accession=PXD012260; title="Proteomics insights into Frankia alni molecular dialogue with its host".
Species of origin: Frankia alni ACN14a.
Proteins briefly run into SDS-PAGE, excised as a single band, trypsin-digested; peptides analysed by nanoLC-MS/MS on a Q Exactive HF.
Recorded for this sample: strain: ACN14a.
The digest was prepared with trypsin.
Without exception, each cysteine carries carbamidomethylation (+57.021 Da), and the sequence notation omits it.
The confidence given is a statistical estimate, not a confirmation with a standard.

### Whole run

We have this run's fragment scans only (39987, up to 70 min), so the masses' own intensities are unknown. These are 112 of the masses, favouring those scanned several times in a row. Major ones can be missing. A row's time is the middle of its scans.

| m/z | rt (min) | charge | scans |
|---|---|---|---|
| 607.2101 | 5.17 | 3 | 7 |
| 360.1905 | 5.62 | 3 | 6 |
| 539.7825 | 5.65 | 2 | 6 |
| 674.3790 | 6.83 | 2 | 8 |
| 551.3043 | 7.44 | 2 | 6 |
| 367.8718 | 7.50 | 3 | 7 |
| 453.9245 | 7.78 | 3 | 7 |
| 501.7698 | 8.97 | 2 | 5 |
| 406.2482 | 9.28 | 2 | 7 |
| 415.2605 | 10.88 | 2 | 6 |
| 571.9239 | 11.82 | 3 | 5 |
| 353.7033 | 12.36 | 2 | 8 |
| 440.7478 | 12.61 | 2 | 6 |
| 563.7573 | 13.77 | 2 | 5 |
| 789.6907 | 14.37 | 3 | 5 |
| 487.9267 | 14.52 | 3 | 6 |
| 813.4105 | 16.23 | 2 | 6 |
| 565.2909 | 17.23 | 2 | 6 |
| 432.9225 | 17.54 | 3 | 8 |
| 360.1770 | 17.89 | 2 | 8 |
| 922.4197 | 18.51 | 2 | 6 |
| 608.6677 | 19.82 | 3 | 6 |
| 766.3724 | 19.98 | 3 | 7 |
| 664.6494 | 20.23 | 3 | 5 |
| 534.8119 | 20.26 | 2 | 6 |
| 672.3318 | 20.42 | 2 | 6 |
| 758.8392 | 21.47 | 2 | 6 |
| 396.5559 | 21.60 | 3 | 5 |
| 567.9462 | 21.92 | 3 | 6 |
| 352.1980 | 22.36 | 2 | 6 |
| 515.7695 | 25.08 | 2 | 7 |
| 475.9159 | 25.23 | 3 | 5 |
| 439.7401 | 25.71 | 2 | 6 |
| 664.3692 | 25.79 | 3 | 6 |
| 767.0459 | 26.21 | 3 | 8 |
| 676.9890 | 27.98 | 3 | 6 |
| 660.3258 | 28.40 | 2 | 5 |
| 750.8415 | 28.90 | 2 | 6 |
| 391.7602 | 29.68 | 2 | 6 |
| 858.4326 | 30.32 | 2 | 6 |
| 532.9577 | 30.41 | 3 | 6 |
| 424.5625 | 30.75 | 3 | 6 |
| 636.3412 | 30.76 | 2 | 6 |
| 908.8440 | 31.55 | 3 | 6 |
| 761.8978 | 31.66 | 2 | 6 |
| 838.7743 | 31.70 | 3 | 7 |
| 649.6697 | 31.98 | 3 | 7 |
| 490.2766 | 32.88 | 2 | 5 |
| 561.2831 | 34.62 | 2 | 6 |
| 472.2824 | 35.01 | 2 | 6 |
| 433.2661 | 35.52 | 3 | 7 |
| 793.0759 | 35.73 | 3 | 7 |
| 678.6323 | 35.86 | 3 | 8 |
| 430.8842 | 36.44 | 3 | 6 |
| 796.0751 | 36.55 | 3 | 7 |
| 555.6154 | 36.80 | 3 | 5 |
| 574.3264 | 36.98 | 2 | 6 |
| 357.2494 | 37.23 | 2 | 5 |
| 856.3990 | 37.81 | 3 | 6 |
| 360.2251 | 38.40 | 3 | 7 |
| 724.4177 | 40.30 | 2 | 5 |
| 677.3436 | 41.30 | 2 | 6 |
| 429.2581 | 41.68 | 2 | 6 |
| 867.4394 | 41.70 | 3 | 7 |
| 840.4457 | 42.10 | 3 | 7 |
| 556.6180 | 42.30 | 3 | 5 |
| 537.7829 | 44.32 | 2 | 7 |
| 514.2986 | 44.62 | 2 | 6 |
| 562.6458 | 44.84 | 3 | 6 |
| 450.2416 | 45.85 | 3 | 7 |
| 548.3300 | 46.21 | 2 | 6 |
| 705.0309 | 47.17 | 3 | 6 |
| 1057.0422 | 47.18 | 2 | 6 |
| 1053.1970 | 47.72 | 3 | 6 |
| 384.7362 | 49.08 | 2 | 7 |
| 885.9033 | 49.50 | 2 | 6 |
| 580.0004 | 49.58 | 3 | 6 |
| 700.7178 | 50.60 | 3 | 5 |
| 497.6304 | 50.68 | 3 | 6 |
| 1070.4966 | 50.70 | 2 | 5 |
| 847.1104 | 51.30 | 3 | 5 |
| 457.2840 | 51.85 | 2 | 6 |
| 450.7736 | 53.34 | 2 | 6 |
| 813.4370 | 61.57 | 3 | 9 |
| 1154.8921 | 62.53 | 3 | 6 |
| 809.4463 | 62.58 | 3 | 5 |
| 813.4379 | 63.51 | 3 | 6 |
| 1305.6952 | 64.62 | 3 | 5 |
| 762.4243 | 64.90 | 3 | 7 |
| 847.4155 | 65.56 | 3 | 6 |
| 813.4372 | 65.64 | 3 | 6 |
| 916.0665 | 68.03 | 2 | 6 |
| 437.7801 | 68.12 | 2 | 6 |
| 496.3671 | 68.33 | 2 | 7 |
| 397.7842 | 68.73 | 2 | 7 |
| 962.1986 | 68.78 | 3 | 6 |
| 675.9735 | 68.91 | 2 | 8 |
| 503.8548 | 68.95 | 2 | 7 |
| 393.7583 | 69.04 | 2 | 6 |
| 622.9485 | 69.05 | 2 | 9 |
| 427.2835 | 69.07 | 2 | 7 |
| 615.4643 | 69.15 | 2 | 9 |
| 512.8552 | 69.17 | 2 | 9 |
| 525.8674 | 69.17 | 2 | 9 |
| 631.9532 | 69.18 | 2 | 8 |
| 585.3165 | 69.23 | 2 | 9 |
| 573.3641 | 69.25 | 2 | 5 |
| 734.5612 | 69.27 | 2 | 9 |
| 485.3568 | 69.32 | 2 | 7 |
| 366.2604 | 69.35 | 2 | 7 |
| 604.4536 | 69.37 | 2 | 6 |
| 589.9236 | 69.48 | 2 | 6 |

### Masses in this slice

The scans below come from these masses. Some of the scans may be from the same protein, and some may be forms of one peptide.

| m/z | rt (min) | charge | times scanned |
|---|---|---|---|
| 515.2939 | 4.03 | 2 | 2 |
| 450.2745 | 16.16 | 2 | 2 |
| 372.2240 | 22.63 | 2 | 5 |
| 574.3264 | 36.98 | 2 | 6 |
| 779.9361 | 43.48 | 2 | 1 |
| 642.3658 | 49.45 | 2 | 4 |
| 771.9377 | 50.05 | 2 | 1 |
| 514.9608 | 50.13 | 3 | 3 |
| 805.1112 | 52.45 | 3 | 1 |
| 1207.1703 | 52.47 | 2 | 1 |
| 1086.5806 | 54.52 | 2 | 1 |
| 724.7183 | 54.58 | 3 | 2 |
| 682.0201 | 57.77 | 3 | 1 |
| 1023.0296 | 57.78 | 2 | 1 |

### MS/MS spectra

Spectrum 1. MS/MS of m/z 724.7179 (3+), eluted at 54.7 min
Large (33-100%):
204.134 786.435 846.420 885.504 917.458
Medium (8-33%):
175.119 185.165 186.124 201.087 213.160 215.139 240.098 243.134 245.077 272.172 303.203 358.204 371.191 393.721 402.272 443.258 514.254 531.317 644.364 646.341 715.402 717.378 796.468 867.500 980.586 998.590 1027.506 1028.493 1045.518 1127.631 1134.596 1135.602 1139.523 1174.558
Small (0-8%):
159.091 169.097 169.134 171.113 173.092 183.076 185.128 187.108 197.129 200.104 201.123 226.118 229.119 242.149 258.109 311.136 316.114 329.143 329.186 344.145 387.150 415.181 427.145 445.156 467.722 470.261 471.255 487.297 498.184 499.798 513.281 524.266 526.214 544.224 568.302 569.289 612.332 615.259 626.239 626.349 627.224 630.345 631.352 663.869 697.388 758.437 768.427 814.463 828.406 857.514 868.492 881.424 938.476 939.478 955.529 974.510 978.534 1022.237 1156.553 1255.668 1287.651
Identified fragments: y2 = 204.134 | y3 = 303.203 | y4 = 402.272 | y5 = 531.317 | y6 = 646.341 | y7 = 717.378 | y8 = 846.420 | y9 = 917.458 | y10 = 1045.518 | y11 = 1174.558 | y12 = 1287.651 | b6 = 644.364 | b7 = 715.402 | b7 2+ = 358.204 | b8 = 786.435 | b8 2+ = 393.721 | b9 = 885.504 | b9 2+ = 443.258 | b10 = 998.590 | b10 2+ = 499.798 | b11 = 1127.631 | b13 2+ = 663.869 | y2-H2O = 186.124 | y2-NH3 = 187.108 | y8-H2O = 828.406 | y10-H2O = 1027.506 | y10-NH3 = 1028.493 | y11-H2O = 1156.553 | b5-NH3 = 514.254 | b6-H2O = 626.349 | b7-H2O = 697.388 | b8-H2O = 768.427 | b9-H2O = 867.500 | b10-H2O = 980.586 | a8 = 758.437 | a9 = 857.514 | internal AV = 171.113 | internal AE-CO = 173.092 | internal AE-H2O = 183.076 | internal LA = 185.128 | internal VL-CO = 185.165 | internal TL-H2O = 197.129 | internal QA = 200.104 | internal AE = 201.087 | internal EV-CO = 201.123 | internal VL = 213.160 | internal TL = 215.139 | internal EV = 229.119 | internal EQ-H2O = 240.098 | internal AAV = 242.149 | internal LE = 243.134 | internal DE = 245.077 | internal EQ = 258.109 | internal EQA-H2O = 311.136 | internal EAD = 316.114 | internal EQA = 329.143 | internal DEV = 344.145 | internal LEQ = 371.191 | internal AEAD = 387.150 | internal ADEV = 415.181 | internal EADE = 445.156 | internal VLEQ = 470.261
Best candidate: KAETTLAAVLEQAEADEVVGK
Confidence: very strong

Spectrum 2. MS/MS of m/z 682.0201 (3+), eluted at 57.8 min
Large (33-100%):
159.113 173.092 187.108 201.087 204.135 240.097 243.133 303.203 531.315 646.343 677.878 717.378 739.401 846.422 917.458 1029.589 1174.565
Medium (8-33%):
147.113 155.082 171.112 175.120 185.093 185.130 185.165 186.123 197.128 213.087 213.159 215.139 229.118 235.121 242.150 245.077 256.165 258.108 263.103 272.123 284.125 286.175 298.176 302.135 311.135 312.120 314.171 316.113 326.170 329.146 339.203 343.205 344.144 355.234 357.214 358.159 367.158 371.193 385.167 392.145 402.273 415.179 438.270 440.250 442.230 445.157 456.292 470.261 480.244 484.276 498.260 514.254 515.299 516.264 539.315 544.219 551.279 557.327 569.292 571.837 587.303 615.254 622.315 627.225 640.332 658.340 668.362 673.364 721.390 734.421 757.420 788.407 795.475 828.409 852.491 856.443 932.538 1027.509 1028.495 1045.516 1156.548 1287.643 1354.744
Against scan 1, the neutral mass is about 128.09 Da lighter. Shared peaks include scan 1's y5, y6, y7, y8, y9, y10, y11 and y12. Shifted by that mass: scan 1's b6 to 516.264 (b5 here), b7 to 587.303 (b6 here), b8 to 658.340 (b7 here).
Identified fragments: y1 = 147.113 | y2 = 204.135 | y3 = 303.203 | y4 = 402.273 | y5 = 531.315 | y6 = 646.343 | y7 = 717.378 | y8 = 846.422 | y9 = 917.458 | y10 = 1045.516 | y11 = 1174.565 | y12 = 1287.643 | b2 = 201.087 | b3 = 302.135 | b5 = 516.264 | b6 = 587.303 | b7 = 658.340 | y2-H2O = 186.123 | y2-NH3 = 187.108 | y3-NH3 = 286.175 | y8-H2O = 828.409 | y10-H2O = 1027.509 | y10-NH3 = 1028.495 | y10-H2O 2+ = 514.254 | y11-H2O = 1156.548 | b3-H2O = 284.125 | b5-H2O = 498.260 | b6-H2O = 569.292 | b7-H2O = 640.332 | b8-H2O = 739.401 | b9-H2O = 852.491 | a2 = 173.092 | internal AV = 171.112 | internal LA = 185.130 | internal VL-CO = 185.165 | internal TL-H2O = 197.128 | internal VL = 213.159 | internal TL = 215.139 | internal EV = 229.118 | internal EQ-H2O = 240.097 | internal AAV = 242.150 | internal LE = 243.133 | internal DE = 245.077 | internal LAA = 256.165 | internal EQ = 258.108 | internal AEA = 272.123 | internal EQA-H2O = 311.135 | internal EAD = 316.113 | internal EQA = 329.146 | internal DEV = 344.144 | internal LAAV = 355.234 | internal TLAA = 357.214 | internal LEQ = 371.193 | internal LEQA = 442.230 | internal EADE = 445.157 | internal VLEQ = 470.261
Best candidate: AETTLAAVLEQAEADEVVGK
Confidence: very strong

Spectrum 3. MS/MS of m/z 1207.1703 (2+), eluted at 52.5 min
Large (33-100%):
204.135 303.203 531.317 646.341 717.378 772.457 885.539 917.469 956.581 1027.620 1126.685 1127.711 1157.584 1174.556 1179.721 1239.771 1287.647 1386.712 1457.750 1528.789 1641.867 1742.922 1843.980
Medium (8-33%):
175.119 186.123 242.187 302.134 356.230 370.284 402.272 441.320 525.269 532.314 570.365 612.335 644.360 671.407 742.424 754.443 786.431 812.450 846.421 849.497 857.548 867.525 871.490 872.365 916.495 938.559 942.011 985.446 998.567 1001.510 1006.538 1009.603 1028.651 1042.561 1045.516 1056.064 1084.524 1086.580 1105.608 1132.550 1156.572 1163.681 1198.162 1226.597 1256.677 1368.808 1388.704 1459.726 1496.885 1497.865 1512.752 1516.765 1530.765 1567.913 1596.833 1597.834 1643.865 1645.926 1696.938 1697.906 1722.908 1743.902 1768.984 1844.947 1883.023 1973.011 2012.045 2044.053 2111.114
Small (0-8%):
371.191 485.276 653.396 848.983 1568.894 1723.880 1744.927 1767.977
Compared with scan 1, the neutral mass is about 241.19 Da heavier. The peaks in common include that scan's y5, y6, y7, y8, y9, y10, y11 and y12. Moved by the same mass: scan 1's b6 to 885.539 (b8 here), b7 to 956.581 (b9 here), b8 to 1027.620 (b10 here), b9 to 1126.685 (b11 here), b10 to 1239.771 (b12 here).
Identified fragments: y2 = 204.135 | y3 = 303.203 | y4 = 402.272 | y5 = 531.317 | y6 = 646.341 | y7 = 717.378 | y8 = 846.421 | y9 = 917.469 | y10 = 1045.516 | y11 = 1174.556 | y12 = 1287.647 | y13 = 1386.712 | y14 = 1457.750 | y15 = 1528.789 | y16 = 1641.867 | y17 = 1742.922 | y18 = 1843.980 | y19 = 1973.011 | y20 = 2044.053 | y21 2+ = 1086.580 | b2 = 242.187 | b3 = 370.284 | b4 = 441.320 | b5 = 570.365 | b6 = 671.407 | b7 = 772.457 | b8 = 885.539 | b9 = 956.581 | b10 = 1027.620 | b11 = 1126.685 | b12 = 1239.771 | b13 = 1368.808 | b14 = 1496.885 | b15 = 1567.913 | b16 = 1696.938 | b16 2+ = 848.983 | b17 = 1767.977 | b18 = 1883.023 | b18 2+ = 942.011 | b19 = 2012.045 | b19 2+ = 1006.538 | b20 = 2111.114 | b20 2+ = 1056.064 | b21 2+ = 1105.608 | y2-H2O = 186.123 | b6-H2O = 653.396 | b7-H2O = 754.443 | b8-H2O = 867.525 | b9-H2O = 938.559 | b10-H2O = 1009.603 | a8 = 857.548 | precursor-H2O 2+ = 1198.162 | internal AET = 302.134 | internal LEQ = 371.191 | b17 iso1 = 1768.984
Best candidate: LKKAETTLAAVLEQAEADEVVGK
Confidence: strong

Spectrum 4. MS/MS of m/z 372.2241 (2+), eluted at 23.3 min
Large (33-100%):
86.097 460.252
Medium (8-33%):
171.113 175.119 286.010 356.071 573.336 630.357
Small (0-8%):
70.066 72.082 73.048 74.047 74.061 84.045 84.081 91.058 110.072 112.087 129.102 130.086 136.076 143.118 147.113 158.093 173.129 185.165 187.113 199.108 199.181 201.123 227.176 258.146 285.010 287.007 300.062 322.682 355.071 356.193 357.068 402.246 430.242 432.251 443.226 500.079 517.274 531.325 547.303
Identified fragments: y1 = 175.119 | y4 = 460.252 | y5 = 573.336 | y6 = 630.357 | b2 = 171.113 | y1-NH3 = 158.093 | y3-NH3 = 356.193 | y4-NH3 = 443.226 | a2 = 143.118 | internal IS-CO = 173.129 | internal PT = 199.108 | internal IS = 201.123 | internal GIS = 258.146 | Imm-P = 70.066 | Imm-T = 74.061 | Imm-L/I = 86.097 | Imm-R-NH3 = 112.087
Best candidate: LGISPTR
Confidence: strong

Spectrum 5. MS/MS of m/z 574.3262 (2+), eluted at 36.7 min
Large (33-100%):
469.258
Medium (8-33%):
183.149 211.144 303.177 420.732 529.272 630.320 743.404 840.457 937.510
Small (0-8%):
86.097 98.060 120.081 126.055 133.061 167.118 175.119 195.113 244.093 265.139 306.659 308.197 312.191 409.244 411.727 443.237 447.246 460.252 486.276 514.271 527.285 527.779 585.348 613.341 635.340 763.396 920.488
Identified fragments: y1 = 175.119 | y2 = 303.177 | y4 = 529.272 | y5 = 630.320 | y6 = 743.404 | y7 = 840.457 | y7 2+ = 420.732 | y8 = 937.510 | y8 2+ = 469.258 | b2 = 211.144 | b3 = 308.197 | y5-H2O 2+ = 306.659 | y7-H2O 2+ = 411.727 | y8-NH3 = 920.488 | y8-H2O 2+ = 460.252 | a2 = 183.149 | internal PP-CO = 167.118 | internal PP = 195.113 | internal PLT = 312.191 | internal PPLT = 409.244 | internal PPLTPE = 635.340 | Imm-L/I = 86.097
Best candidate: PLPPLTPEQR
Confidence: very strong

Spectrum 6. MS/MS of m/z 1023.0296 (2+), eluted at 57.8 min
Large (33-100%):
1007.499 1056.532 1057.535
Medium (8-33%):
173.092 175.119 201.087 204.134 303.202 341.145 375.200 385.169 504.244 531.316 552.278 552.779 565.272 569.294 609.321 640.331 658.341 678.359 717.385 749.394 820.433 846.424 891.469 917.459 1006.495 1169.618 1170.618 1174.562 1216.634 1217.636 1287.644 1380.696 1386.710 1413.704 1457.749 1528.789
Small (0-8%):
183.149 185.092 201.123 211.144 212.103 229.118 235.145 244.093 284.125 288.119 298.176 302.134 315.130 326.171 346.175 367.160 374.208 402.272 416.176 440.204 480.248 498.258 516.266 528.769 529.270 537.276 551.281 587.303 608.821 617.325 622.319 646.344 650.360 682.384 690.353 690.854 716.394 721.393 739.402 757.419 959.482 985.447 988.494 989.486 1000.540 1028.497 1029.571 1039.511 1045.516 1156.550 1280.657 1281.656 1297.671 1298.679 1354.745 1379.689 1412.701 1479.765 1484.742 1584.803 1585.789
Identified fragments: y2 = 204.134 | y3 = 303.202 | y4 = 402.272 | y5 = 531.316 | y6 = 646.344 | y7 = 717.385 | y8 = 846.424 | y9 = 917.459 | y10 = 1045.516 | y11 = 1174.562 | y12 = 1287.644 | y13 = 1386.710 | y14 = 1457.749 | y15 = 1528.789 | b2 = 201.087 | b3 = 302.134 | b5 = 516.266 | b6 = 587.303 | b7 = 658.341 | y10-NH3 = 1028.497 | y11-H2O = 1156.550 | b3-H2O = 284.125 | b4-H2O = 385.169 | b5-H2O = 498.258 | b6-H2O = 569.294 | b7-H2O = 640.331 | b8-H2O = 739.402 | b14-H2O = 1380.696 | a2 = 173.092
Best candidate: AETTLAAVLEQAEADEVVGK isolated at M+1
Confidence: very strong

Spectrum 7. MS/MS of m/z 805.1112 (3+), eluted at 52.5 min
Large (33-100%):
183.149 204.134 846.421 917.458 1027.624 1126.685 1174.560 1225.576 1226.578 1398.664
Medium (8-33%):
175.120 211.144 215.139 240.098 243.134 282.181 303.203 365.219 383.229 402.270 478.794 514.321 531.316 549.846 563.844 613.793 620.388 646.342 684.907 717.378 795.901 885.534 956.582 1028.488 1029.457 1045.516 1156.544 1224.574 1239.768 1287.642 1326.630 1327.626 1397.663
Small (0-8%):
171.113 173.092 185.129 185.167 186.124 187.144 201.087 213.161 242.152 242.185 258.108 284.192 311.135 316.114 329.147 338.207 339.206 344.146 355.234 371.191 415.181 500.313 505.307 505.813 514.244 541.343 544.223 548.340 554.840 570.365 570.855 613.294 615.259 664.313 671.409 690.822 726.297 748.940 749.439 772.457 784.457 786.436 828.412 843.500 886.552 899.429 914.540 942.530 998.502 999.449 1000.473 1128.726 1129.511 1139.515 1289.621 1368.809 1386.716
Same neutral mass as scan 3, in a different charge state and at about the same time. Recurring here: that scan's y6, y7, y8, y9, y10, y11, y12 and y13.
Identified fragments: y2 = 204.134 | y3 = 303.203 | y4 = 402.270 | y5 = 531.316 | y6 = 646.342 | y7 = 717.378 | y8 = 846.421 | y9 = 917.458 | y10 = 1045.516 | y11 = 1174.560 | y12 = 1287.642 | y13 = 1386.716 | b2 = 242.185 | b5 = 570.365 | b6 = 671.409 | b7 = 772.457 | b8 = 885.534 | b9 = 956.582 | b9 2+ = 478.794 | b10 = 1027.624 | b11 = 1126.685 | b11 2+ = 563.844 | b12 = 1239.768 | b12 2+ = 620.388 | b13 = 1368.809 | b13 2+ = 684.907 | b14 2+ = 748.940 | b15 2+ = 784.457 | y2-H2O = 186.124 | y8-H2O = 828.412 | y10-NH3 = 1028.488 | y11-H2O = 1156.544 | b10-H2O 2+ = 505.307 | b11-H2O 2+ = 554.840 | internal AV = 171.113 | internal AE-CO = 173.092 | internal LA = 185.129 | internal VL-CO = 185.167 | internal TL-CO = 187.144 | internal AE = 201.087 | internal VL = 213.161 | internal TL = 215.139 | internal EQ-H2O = 240.098 | internal AAV = 242.152 | internal LE = 243.134 | internal EQ = 258.108 | internal EQA-H2O = 311.135 | internal EAD = 316.114 | internal EQA = 329.147 | internal DEV = 344.146 | internal LAAV = 355.234 | internal LEQ = 371.191 | internal ADEV = 415.181 | b10-H2O 2+ iso1 = 505.813 | b14 2+ iso1 = 749.439
Best candidate: LKKAETTLAAVLEQAEADEVVGK
Confidence: very strong

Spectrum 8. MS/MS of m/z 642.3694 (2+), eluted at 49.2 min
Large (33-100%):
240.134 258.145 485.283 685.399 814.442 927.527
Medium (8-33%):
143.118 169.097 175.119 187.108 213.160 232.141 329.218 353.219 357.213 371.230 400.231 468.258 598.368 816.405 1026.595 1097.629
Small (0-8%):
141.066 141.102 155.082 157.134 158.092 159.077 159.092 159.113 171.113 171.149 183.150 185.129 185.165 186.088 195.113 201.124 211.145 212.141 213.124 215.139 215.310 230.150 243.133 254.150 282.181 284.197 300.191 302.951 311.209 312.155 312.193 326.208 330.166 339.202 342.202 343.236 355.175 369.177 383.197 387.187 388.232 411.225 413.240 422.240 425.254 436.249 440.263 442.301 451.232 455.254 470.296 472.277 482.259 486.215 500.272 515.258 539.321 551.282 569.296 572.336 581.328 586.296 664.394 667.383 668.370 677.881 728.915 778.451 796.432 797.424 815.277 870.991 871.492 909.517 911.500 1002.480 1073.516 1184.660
Identified fragments: y1 = 175.119 | y2 = 232.141 | y4 = 388.232 | y5 = 485.283 | y6 = 598.368 | y7 = 685.399 | y8 = 814.442 | y9 = 927.527 | y10 = 1026.595 | y11 = 1097.629 | y12 = 1184.660 | b2 = 187.108 | b3 = 258.145 | b4 = 357.213 | b5 = 470.296 | y1-NH3 = 158.092 | y5-NH3 = 468.258 | y7-H2O = 667.383 | y8-H2O = 796.432 | y9-H2O = 909.517 | b2-H2O = 169.097 | b3-H2O = 240.134 | b4-H2O = 339.202 | b6-H2O = 581.328 | a2 = 159.113 | a3 = 230.150 | a4 = 329.218 | a5 = 442.301 | internal SA-H2O = 141.066 | internal AV-CO = 143.118 | internal PG = 155.082 | internal SA = 159.077 | internal AV = 171.113 | internal LP-CO = 183.150 | internal VL-CO = 185.165 | internal SL = 201.124 | internal LP = 211.145 | internal VL = 213.160 | internal LE-CO = 215.139 | internal LE = 243.133 | internal PGV = 254.150 | internal AVL = 284.197 | internal LES-H2O = 312.155 | internal LES = 330.166 | internal VLE = 342.202 | internal SAVL = 371.230 | internal AVLE = 413.240
Best candidate: VSAVLESLPGVGR
Confidence: very strong

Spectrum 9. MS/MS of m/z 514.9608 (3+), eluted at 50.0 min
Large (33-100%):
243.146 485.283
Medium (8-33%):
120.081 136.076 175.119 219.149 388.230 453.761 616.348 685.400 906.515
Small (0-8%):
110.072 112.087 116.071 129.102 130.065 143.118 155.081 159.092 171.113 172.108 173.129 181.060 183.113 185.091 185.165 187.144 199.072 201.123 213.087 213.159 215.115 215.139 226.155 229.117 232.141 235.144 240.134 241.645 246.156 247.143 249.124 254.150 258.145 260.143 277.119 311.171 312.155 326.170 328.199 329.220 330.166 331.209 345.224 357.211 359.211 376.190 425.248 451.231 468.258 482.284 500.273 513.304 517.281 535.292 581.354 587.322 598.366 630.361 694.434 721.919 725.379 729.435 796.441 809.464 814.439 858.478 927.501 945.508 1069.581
Against scan 8, the neutral mass is about 259.14 Da heavier. The peaks in common include scan 8's y1, y2, y4, y5, y6, y7 and y8. Moved by the same mass: scan 8's b3 to 517.281 (b5 here), b4 to 616.348 (b6 here), b5 to 729.435 (b7 here).
Identified fragments: y1 = 175.119 | y2 = 232.141 | y3 = 331.209 | y4 = 388.230 | y5 = 485.283 | y5 2+ = 243.146 | y6 = 598.366 | y7 = 685.400 | y8 = 814.439 | b2 = 260.143 | b3 = 359.211 | b5 = 517.281 | b6 = 616.348 | b7 = 729.435 | b8 = 858.478 | b9 = 945.508 | y2-NH3 = 215.115 | y5-NH3 = 468.258 | b9-H2O = 927.501 | internal AV-CO = 143.118 | internal PG = 155.081 | internal AV = 171.113 | internal SL-CO = 173.129 | internal SL-H2O = 183.113 | internal VL-CO = 185.165 | internal SL = 201.123 | internal VL = 213.159 | internal VSA-H2O = 240.134 | internal PGV = 254.150 | internal VSA = 258.145 | internal PGVG = 311.171 | internal LES-H2O = 312.155 | internal LES = 330.166 | internal VSAV = 357.211 | Imm-R-NH3 = 112.087
Best candidate: MKVSAVLESLPGVGR
Confidence: very strong
Probably co-isolated: VFEVYPDIVHVAR, charge 3, m/z 515.28; its peaks: y2 = 246.156 | b2 = 247.143 | y3 = 345.224 | y4 = 482.284 | y5 = 581.354 | y6 = 694.434 | y7 = 809.464 | y8 = 906.515 | y9 = 1069.581

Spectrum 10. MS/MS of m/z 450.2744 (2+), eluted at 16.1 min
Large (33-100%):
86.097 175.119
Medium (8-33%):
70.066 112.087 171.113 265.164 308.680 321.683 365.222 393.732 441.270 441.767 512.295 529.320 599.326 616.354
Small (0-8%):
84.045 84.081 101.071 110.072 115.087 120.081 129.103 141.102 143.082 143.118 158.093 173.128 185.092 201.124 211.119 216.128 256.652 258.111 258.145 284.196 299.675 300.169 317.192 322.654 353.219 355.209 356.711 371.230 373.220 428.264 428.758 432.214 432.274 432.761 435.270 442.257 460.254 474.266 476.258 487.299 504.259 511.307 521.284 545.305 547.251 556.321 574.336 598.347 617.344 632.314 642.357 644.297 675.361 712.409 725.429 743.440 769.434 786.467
Relative to scan 4, this peptide measures about 156.10 Da heavier. The peaks in common include scan 4's b2 and y1. Moved by the same mass: scan 4's y4 to 616.354 (y5 here), y6 to 786.467 (y7 here).
Identified fragments: y1 = 175.119 | y3 = 432.274 | y4 = 529.320 | y4 2+ = 265.164 | y5 = 616.354 | y5 2+ = 308.680 | y6 2+ = 365.222 | y7 = 786.467 | y7 2+ = 393.732 | b2 = 171.113 | b3 = 284.196 | b4 = 371.230 | b7 = 725.429 | y1-NH3 = 158.093 | y4-H2O = 511.307 | y4-NH3 = 512.295 | y4-NH3 2+ = 256.652 | y5-H2O = 598.347 | y5-NH3 = 599.326 | y5-H2O 2+ = 299.675 | y5-NH3 2+ = 300.169 | y6-NH3 = 712.409 | y6-NH3 2+ = 356.711 | y7-NH3 = 769.434 | b4-H2O = 353.219 | a2 = 143.118 | precursor-H2O 2+ = 441.270 | precursor-NH3 2+ = 441.767 | internal IS-CO = 173.128 | internal SP = 185.092 | internal IS = 201.124 | internal GIS = 258.145 | internal PTR = 355.209 | Imm-P = 70.066 | Imm-L/I = 86.097 | Imm-R-NH3 = 112.087
Best candidate: LGISPTRR
Confidence: very strong

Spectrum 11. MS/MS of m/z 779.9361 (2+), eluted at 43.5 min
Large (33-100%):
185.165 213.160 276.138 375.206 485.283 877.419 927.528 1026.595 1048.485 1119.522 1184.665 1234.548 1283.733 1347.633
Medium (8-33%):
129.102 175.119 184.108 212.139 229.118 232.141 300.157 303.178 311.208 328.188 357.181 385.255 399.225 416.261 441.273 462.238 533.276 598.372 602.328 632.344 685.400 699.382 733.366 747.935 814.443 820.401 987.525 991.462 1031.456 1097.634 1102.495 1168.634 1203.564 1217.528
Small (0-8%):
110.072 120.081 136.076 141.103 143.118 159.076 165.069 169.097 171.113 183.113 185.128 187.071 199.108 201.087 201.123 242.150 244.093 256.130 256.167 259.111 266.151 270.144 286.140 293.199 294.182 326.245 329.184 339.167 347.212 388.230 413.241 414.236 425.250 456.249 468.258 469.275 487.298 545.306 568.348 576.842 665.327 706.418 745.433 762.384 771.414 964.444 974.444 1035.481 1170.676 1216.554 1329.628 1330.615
Relative to scan 9, the neutral mass is about 16.00 Da heavier. Shared peaks include that scan's y1, y2, y4, y5, y6, y7 and y8. Shifted by that mass: that scan's b2 to 276.138, b3 to 375.206, b5 to 533.276, b6 to 632.344, b7 to 745.433.
Identified fragments: y1 = 175.119 | y2 = 232.141 | y4 = 388.230 | y5 = 485.283 | y6 = 598.372 | y7 = 685.400 | y8 = 814.443 | y9 = 927.528 | y10 = 1026.595 | y11 = 1097.634 | y12 = 1184.665 | y13 = 1283.733 | y14 2+ = 706.418 | b2 = 276.138 | b3 = 375.206 | b4 = 462.238 | b5 = 533.276 | b6 = 632.344 | b7 = 745.433 | y5-NH3 = 468.258 | b2-CH4SO = 212.139 | b2-NH3 = 259.111 | b3-CH4SO = 311.208 | b5-CH4SO = 469.275 | b6-CH4SO = 568.348 | a3 = 347.212 | precursor-CH4SO 2+ = 747.935 | internal AVLE = 413.241
Best candidate: M(ox)KVSAVLESLPGVGR
Confidence: very strong
Probably co-isolated: LVLDAGNGSMGELQR, charge 2, m/z 780.40; its peaks: b2 = 213.160 | y2 = 303.178 | b3 = 326.245 | y3 = 416.261 | b4 = 441.273 | y4 = 545.306 | y5 = 602.328 | y6 = 733.366 | y7 = 820.401 | y8 = 877.419 | y9 = 991.462 | y10 = 1048.485 | y11 = 1119.522 | y12 = 1234.548 | y13 = 1347.633

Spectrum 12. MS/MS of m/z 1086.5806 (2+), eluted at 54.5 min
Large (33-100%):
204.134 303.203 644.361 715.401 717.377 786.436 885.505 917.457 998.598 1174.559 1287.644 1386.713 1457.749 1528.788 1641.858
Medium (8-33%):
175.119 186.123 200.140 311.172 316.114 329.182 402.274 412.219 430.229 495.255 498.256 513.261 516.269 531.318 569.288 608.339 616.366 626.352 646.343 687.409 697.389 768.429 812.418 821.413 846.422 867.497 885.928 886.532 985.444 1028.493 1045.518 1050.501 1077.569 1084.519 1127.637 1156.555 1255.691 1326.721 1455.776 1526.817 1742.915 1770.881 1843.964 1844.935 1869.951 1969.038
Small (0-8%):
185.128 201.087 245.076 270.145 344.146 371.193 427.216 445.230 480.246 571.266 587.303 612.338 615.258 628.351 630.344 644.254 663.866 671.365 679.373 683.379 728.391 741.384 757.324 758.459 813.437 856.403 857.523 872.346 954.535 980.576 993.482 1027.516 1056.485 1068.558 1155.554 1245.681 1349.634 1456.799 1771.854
Same neutral mass as scan 1, at another charge and at about the same time. Shared peaks include that scan's y5, y6, y7, y8, y9, y10, y11 and y12.
Identified fragments: y2 = 204.134 | y3 = 303.203 | y4 = 402.274 | y5 = 531.318 | y6 = 646.343 | y7 = 717.377 | y8 = 846.422 | y9 = 917.457 | y10 = 1045.518 | y11 = 1174.559 | y12 = 1287.644 | y13 = 1386.713 | y14 = 1457.749 | y15 = 1528.788 | y17 = 1742.915 | y18 = 1843.964 | b2 = 200.140 | b3 = 329.182 | b4 = 430.229 | b6 = 644.361 | b7 = 715.401 | b8 = 786.436 | b9 = 885.505 | b10 = 998.598 | b11 = 1127.637 | b12 = 1255.691 | b12 2+ = 628.351 | b13 = 1326.721 | b13 2+ = 663.866 | b14 = 1455.776 | b14 2+ = 728.391 | b15 = 1526.817 | b16 2+ = 821.413 | b17 = 1770.881 | b18 = 1869.951 | b19 = 1969.038 | y2-H2O = 186.123 | y10-H2O = 1027.516 | y10-NH3 = 1028.493 | y11-H2O = 1156.555 | b3-H2O = 311.172 | b4-H2O = 412.219 | b5-H2O = 513.261 | b6-H2O = 626.352 | b7-H2O = 697.389 | b8-H2O = 768.429 | b9-H2O = 867.497 | b10-H2O = 980.576 | b16-H2O 2+ = 812.418 | a6 = 616.366 | a7 = 687.409 | precursor-H2O 2+ = 1077.569 | internal LA = 185.128 | internal AE = 201.087 | internal DE = 245.076 | internal EAD = 316.114 | internal DEV = 344.146 | internal LEQ = 371.193 | internal ETTL = 445.230
Best candidate: KAETTLAAVLEQAEADEVVGK
Confidence: strong

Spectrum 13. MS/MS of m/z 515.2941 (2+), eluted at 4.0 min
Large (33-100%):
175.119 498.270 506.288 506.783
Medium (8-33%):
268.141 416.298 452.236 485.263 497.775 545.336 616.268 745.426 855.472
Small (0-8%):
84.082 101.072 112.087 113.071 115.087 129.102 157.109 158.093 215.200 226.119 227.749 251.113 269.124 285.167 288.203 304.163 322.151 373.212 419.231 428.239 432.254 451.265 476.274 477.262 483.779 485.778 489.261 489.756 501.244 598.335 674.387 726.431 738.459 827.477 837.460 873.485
Identified fragments: y1 = 175.119 | y2 = 304.163 | y3 = 432.254 | y4 = 545.336 | y5 = 674.387 | y6 = 745.426 | y6 2+ = 373.212 | y7 2+ = 451.265 | b2 = 285.167 | b5 = 598.335 | b6 = 726.431 | b7 = 855.472 | b7 2+ = 428.239 | y1-H2O = 157.109 | y1-NH3 = 158.093 | b2-NH3 = 268.141 | b7-H2O = 837.460 | b7-H2O 2+ = 419.231 | a1 = 101.072 | a7 = 827.477 | precursor-H2O 2+ = 506.288 | precursor-NH3 2+ = 506.783 | Imm-K-NH3 = 84.082 | Imm-R-NH3 = 112.087
Best candidate: QRAELKER
Confidence: very strong

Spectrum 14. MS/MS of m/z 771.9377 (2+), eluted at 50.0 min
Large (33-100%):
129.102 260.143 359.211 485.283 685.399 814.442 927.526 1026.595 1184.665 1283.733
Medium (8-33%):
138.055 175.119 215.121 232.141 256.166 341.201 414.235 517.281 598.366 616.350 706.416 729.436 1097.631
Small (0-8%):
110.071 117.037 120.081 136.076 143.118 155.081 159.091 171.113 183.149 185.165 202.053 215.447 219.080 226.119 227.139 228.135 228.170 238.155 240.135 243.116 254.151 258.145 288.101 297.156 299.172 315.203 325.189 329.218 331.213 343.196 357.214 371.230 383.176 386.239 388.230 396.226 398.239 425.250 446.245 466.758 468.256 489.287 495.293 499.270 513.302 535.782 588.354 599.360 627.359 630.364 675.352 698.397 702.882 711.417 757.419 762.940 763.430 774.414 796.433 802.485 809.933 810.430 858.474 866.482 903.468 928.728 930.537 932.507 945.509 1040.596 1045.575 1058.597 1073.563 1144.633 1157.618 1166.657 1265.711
The same neutral mass as scan 9, in a different charge state and at about the same time. Recurring here: that scan's y1, y2, y3, y4, y5, y6, y7 and y8.
Identified fragments: y1 = 175.119 | y2 = 232.141 | y3 = 331.213 | y4 = 388.230 | y5 = 485.283 | y6 = 598.366 | y7 = 685.399 | y8 = 814.442 | y9 = 927.526 | y10 = 1026.595 | y11 = 1097.631 | y12 = 1184.665 | y13 = 1283.733 | y14 2+ = 706.416 | b2 = 260.143 | b3 = 359.211 | b4 = 446.245 | b5 = 517.281 | b6 = 616.350 | b7 = 729.436 | b8 = 858.474 | b9 = 945.509 | b10 = 1058.597 | y5-NH3 = 468.256 | y8-H2O = 796.433 | y12-H2O = 1166.657 | y13-H2O = 1265.711 | b2-NH3 = 243.116 | b3-H2O = 341.201 | b5-H2O = 499.270 | b7-H2O = 711.417 | a5 = 489.287 | a6 = 588.354 | precursor-NH3 2+ = 763.430 | internal PG = 155.081 | internal KV = 228.170 | internal VSA-H2O = 240.135 | internal PGV = 254.151 | internal VSA = 258.145 | internal KVS = 315.203 | internal VSAV = 357.214 | internal SAVL = 371.230 | internal KVSA = 386.239
Best candidate: MKVSAVLESLPGVGR
Confidence: very strong
Probably co-isolated: VAAGVVDGAGTVLASVR, charge 2, m/z 771.44; its peaks: b2 = 171.113 | b4 = 299.172 | b5 = 398.239 | y10 = 930.537 | y12 = 1144.633

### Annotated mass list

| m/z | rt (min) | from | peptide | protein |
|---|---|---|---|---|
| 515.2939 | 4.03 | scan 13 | QRAELKER | Integration host factor-like protein (Partial) putative coiled-coil domain (Q0RF83) |
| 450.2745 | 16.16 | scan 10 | LGISPTRR | Integration host factor-like protein (Partial) putative coiled-coil domain (Q0RF83) |
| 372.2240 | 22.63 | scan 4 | LGISPTR | Integration host factor-like protein (Partial) putative coiled-coil domain (Q0RF83) |
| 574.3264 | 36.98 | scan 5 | PLPPLTPEQR | Integration host factor-like protein (Partial) putative coiled-coil domain (Q0RF83) |
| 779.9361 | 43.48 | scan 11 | M(ox)KVSAVLESLPGVGR | Integration host factor-like protein (Partial) putative coiled-coil domain (Q0RF83) |
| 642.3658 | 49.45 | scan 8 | VSAVLESLPGVGR | Integration host factor-like protein (Partial) putative coiled-coil domain (Q0RF83) |
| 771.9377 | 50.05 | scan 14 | MKVSAVLESLPGVGR | Integration host factor-like protein (Partial) putative coiled-coil domain (Q0RF83) |
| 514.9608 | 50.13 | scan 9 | MKVSAVLESLPGVGR | Integration host factor-like protein (Partial) putative coiled-coil domain (Q0RF83) |
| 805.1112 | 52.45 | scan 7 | LKKAETTLAAVLEQAEADEVVGK | Integration host factor-like protein (Partial) putative coiled-coil domain (Q0RF83) |
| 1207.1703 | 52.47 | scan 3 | LKKAETTLAAVLEQAEADEVVGK | Integration host factor-like protein (Partial) putative coiled-coil domain (Q0RF83) |
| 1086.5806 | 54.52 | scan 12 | KAETTLAAVLEQAEADEVVGK | Integration host factor-like protein (Partial) putative coiled-coil domain (Q0RF83) |
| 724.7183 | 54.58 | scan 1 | KAETTLAAVLEQAEADEVVGK | Integration host factor-like protein (Partial) putative coiled-coil domain (Q0RF83) |
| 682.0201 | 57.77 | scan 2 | AETTLAAVLEQAEADEVVGK | Integration host factor-like protein (Partial) putative coiled-coil domain (Q0RF83) |
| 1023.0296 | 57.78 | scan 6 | AETTLAAVLEQAEADEVVGK isolated at M+1 | Integration host factor-like protein (Partial) putative coiled-coil domain (Q0RF83) |

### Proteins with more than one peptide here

- Scans 1, 2, 3, 4, 5, 6, 7, 8, 9, 10, 11, 12, 13 and 14: 9 peptides of Integration host factor-like protein (Partial) putative coiled-coil domain (FRAAL5232, Q0RF83). These scans cover residues 2-11, 24-54, 62-76 and 86-93 of its 112 residues.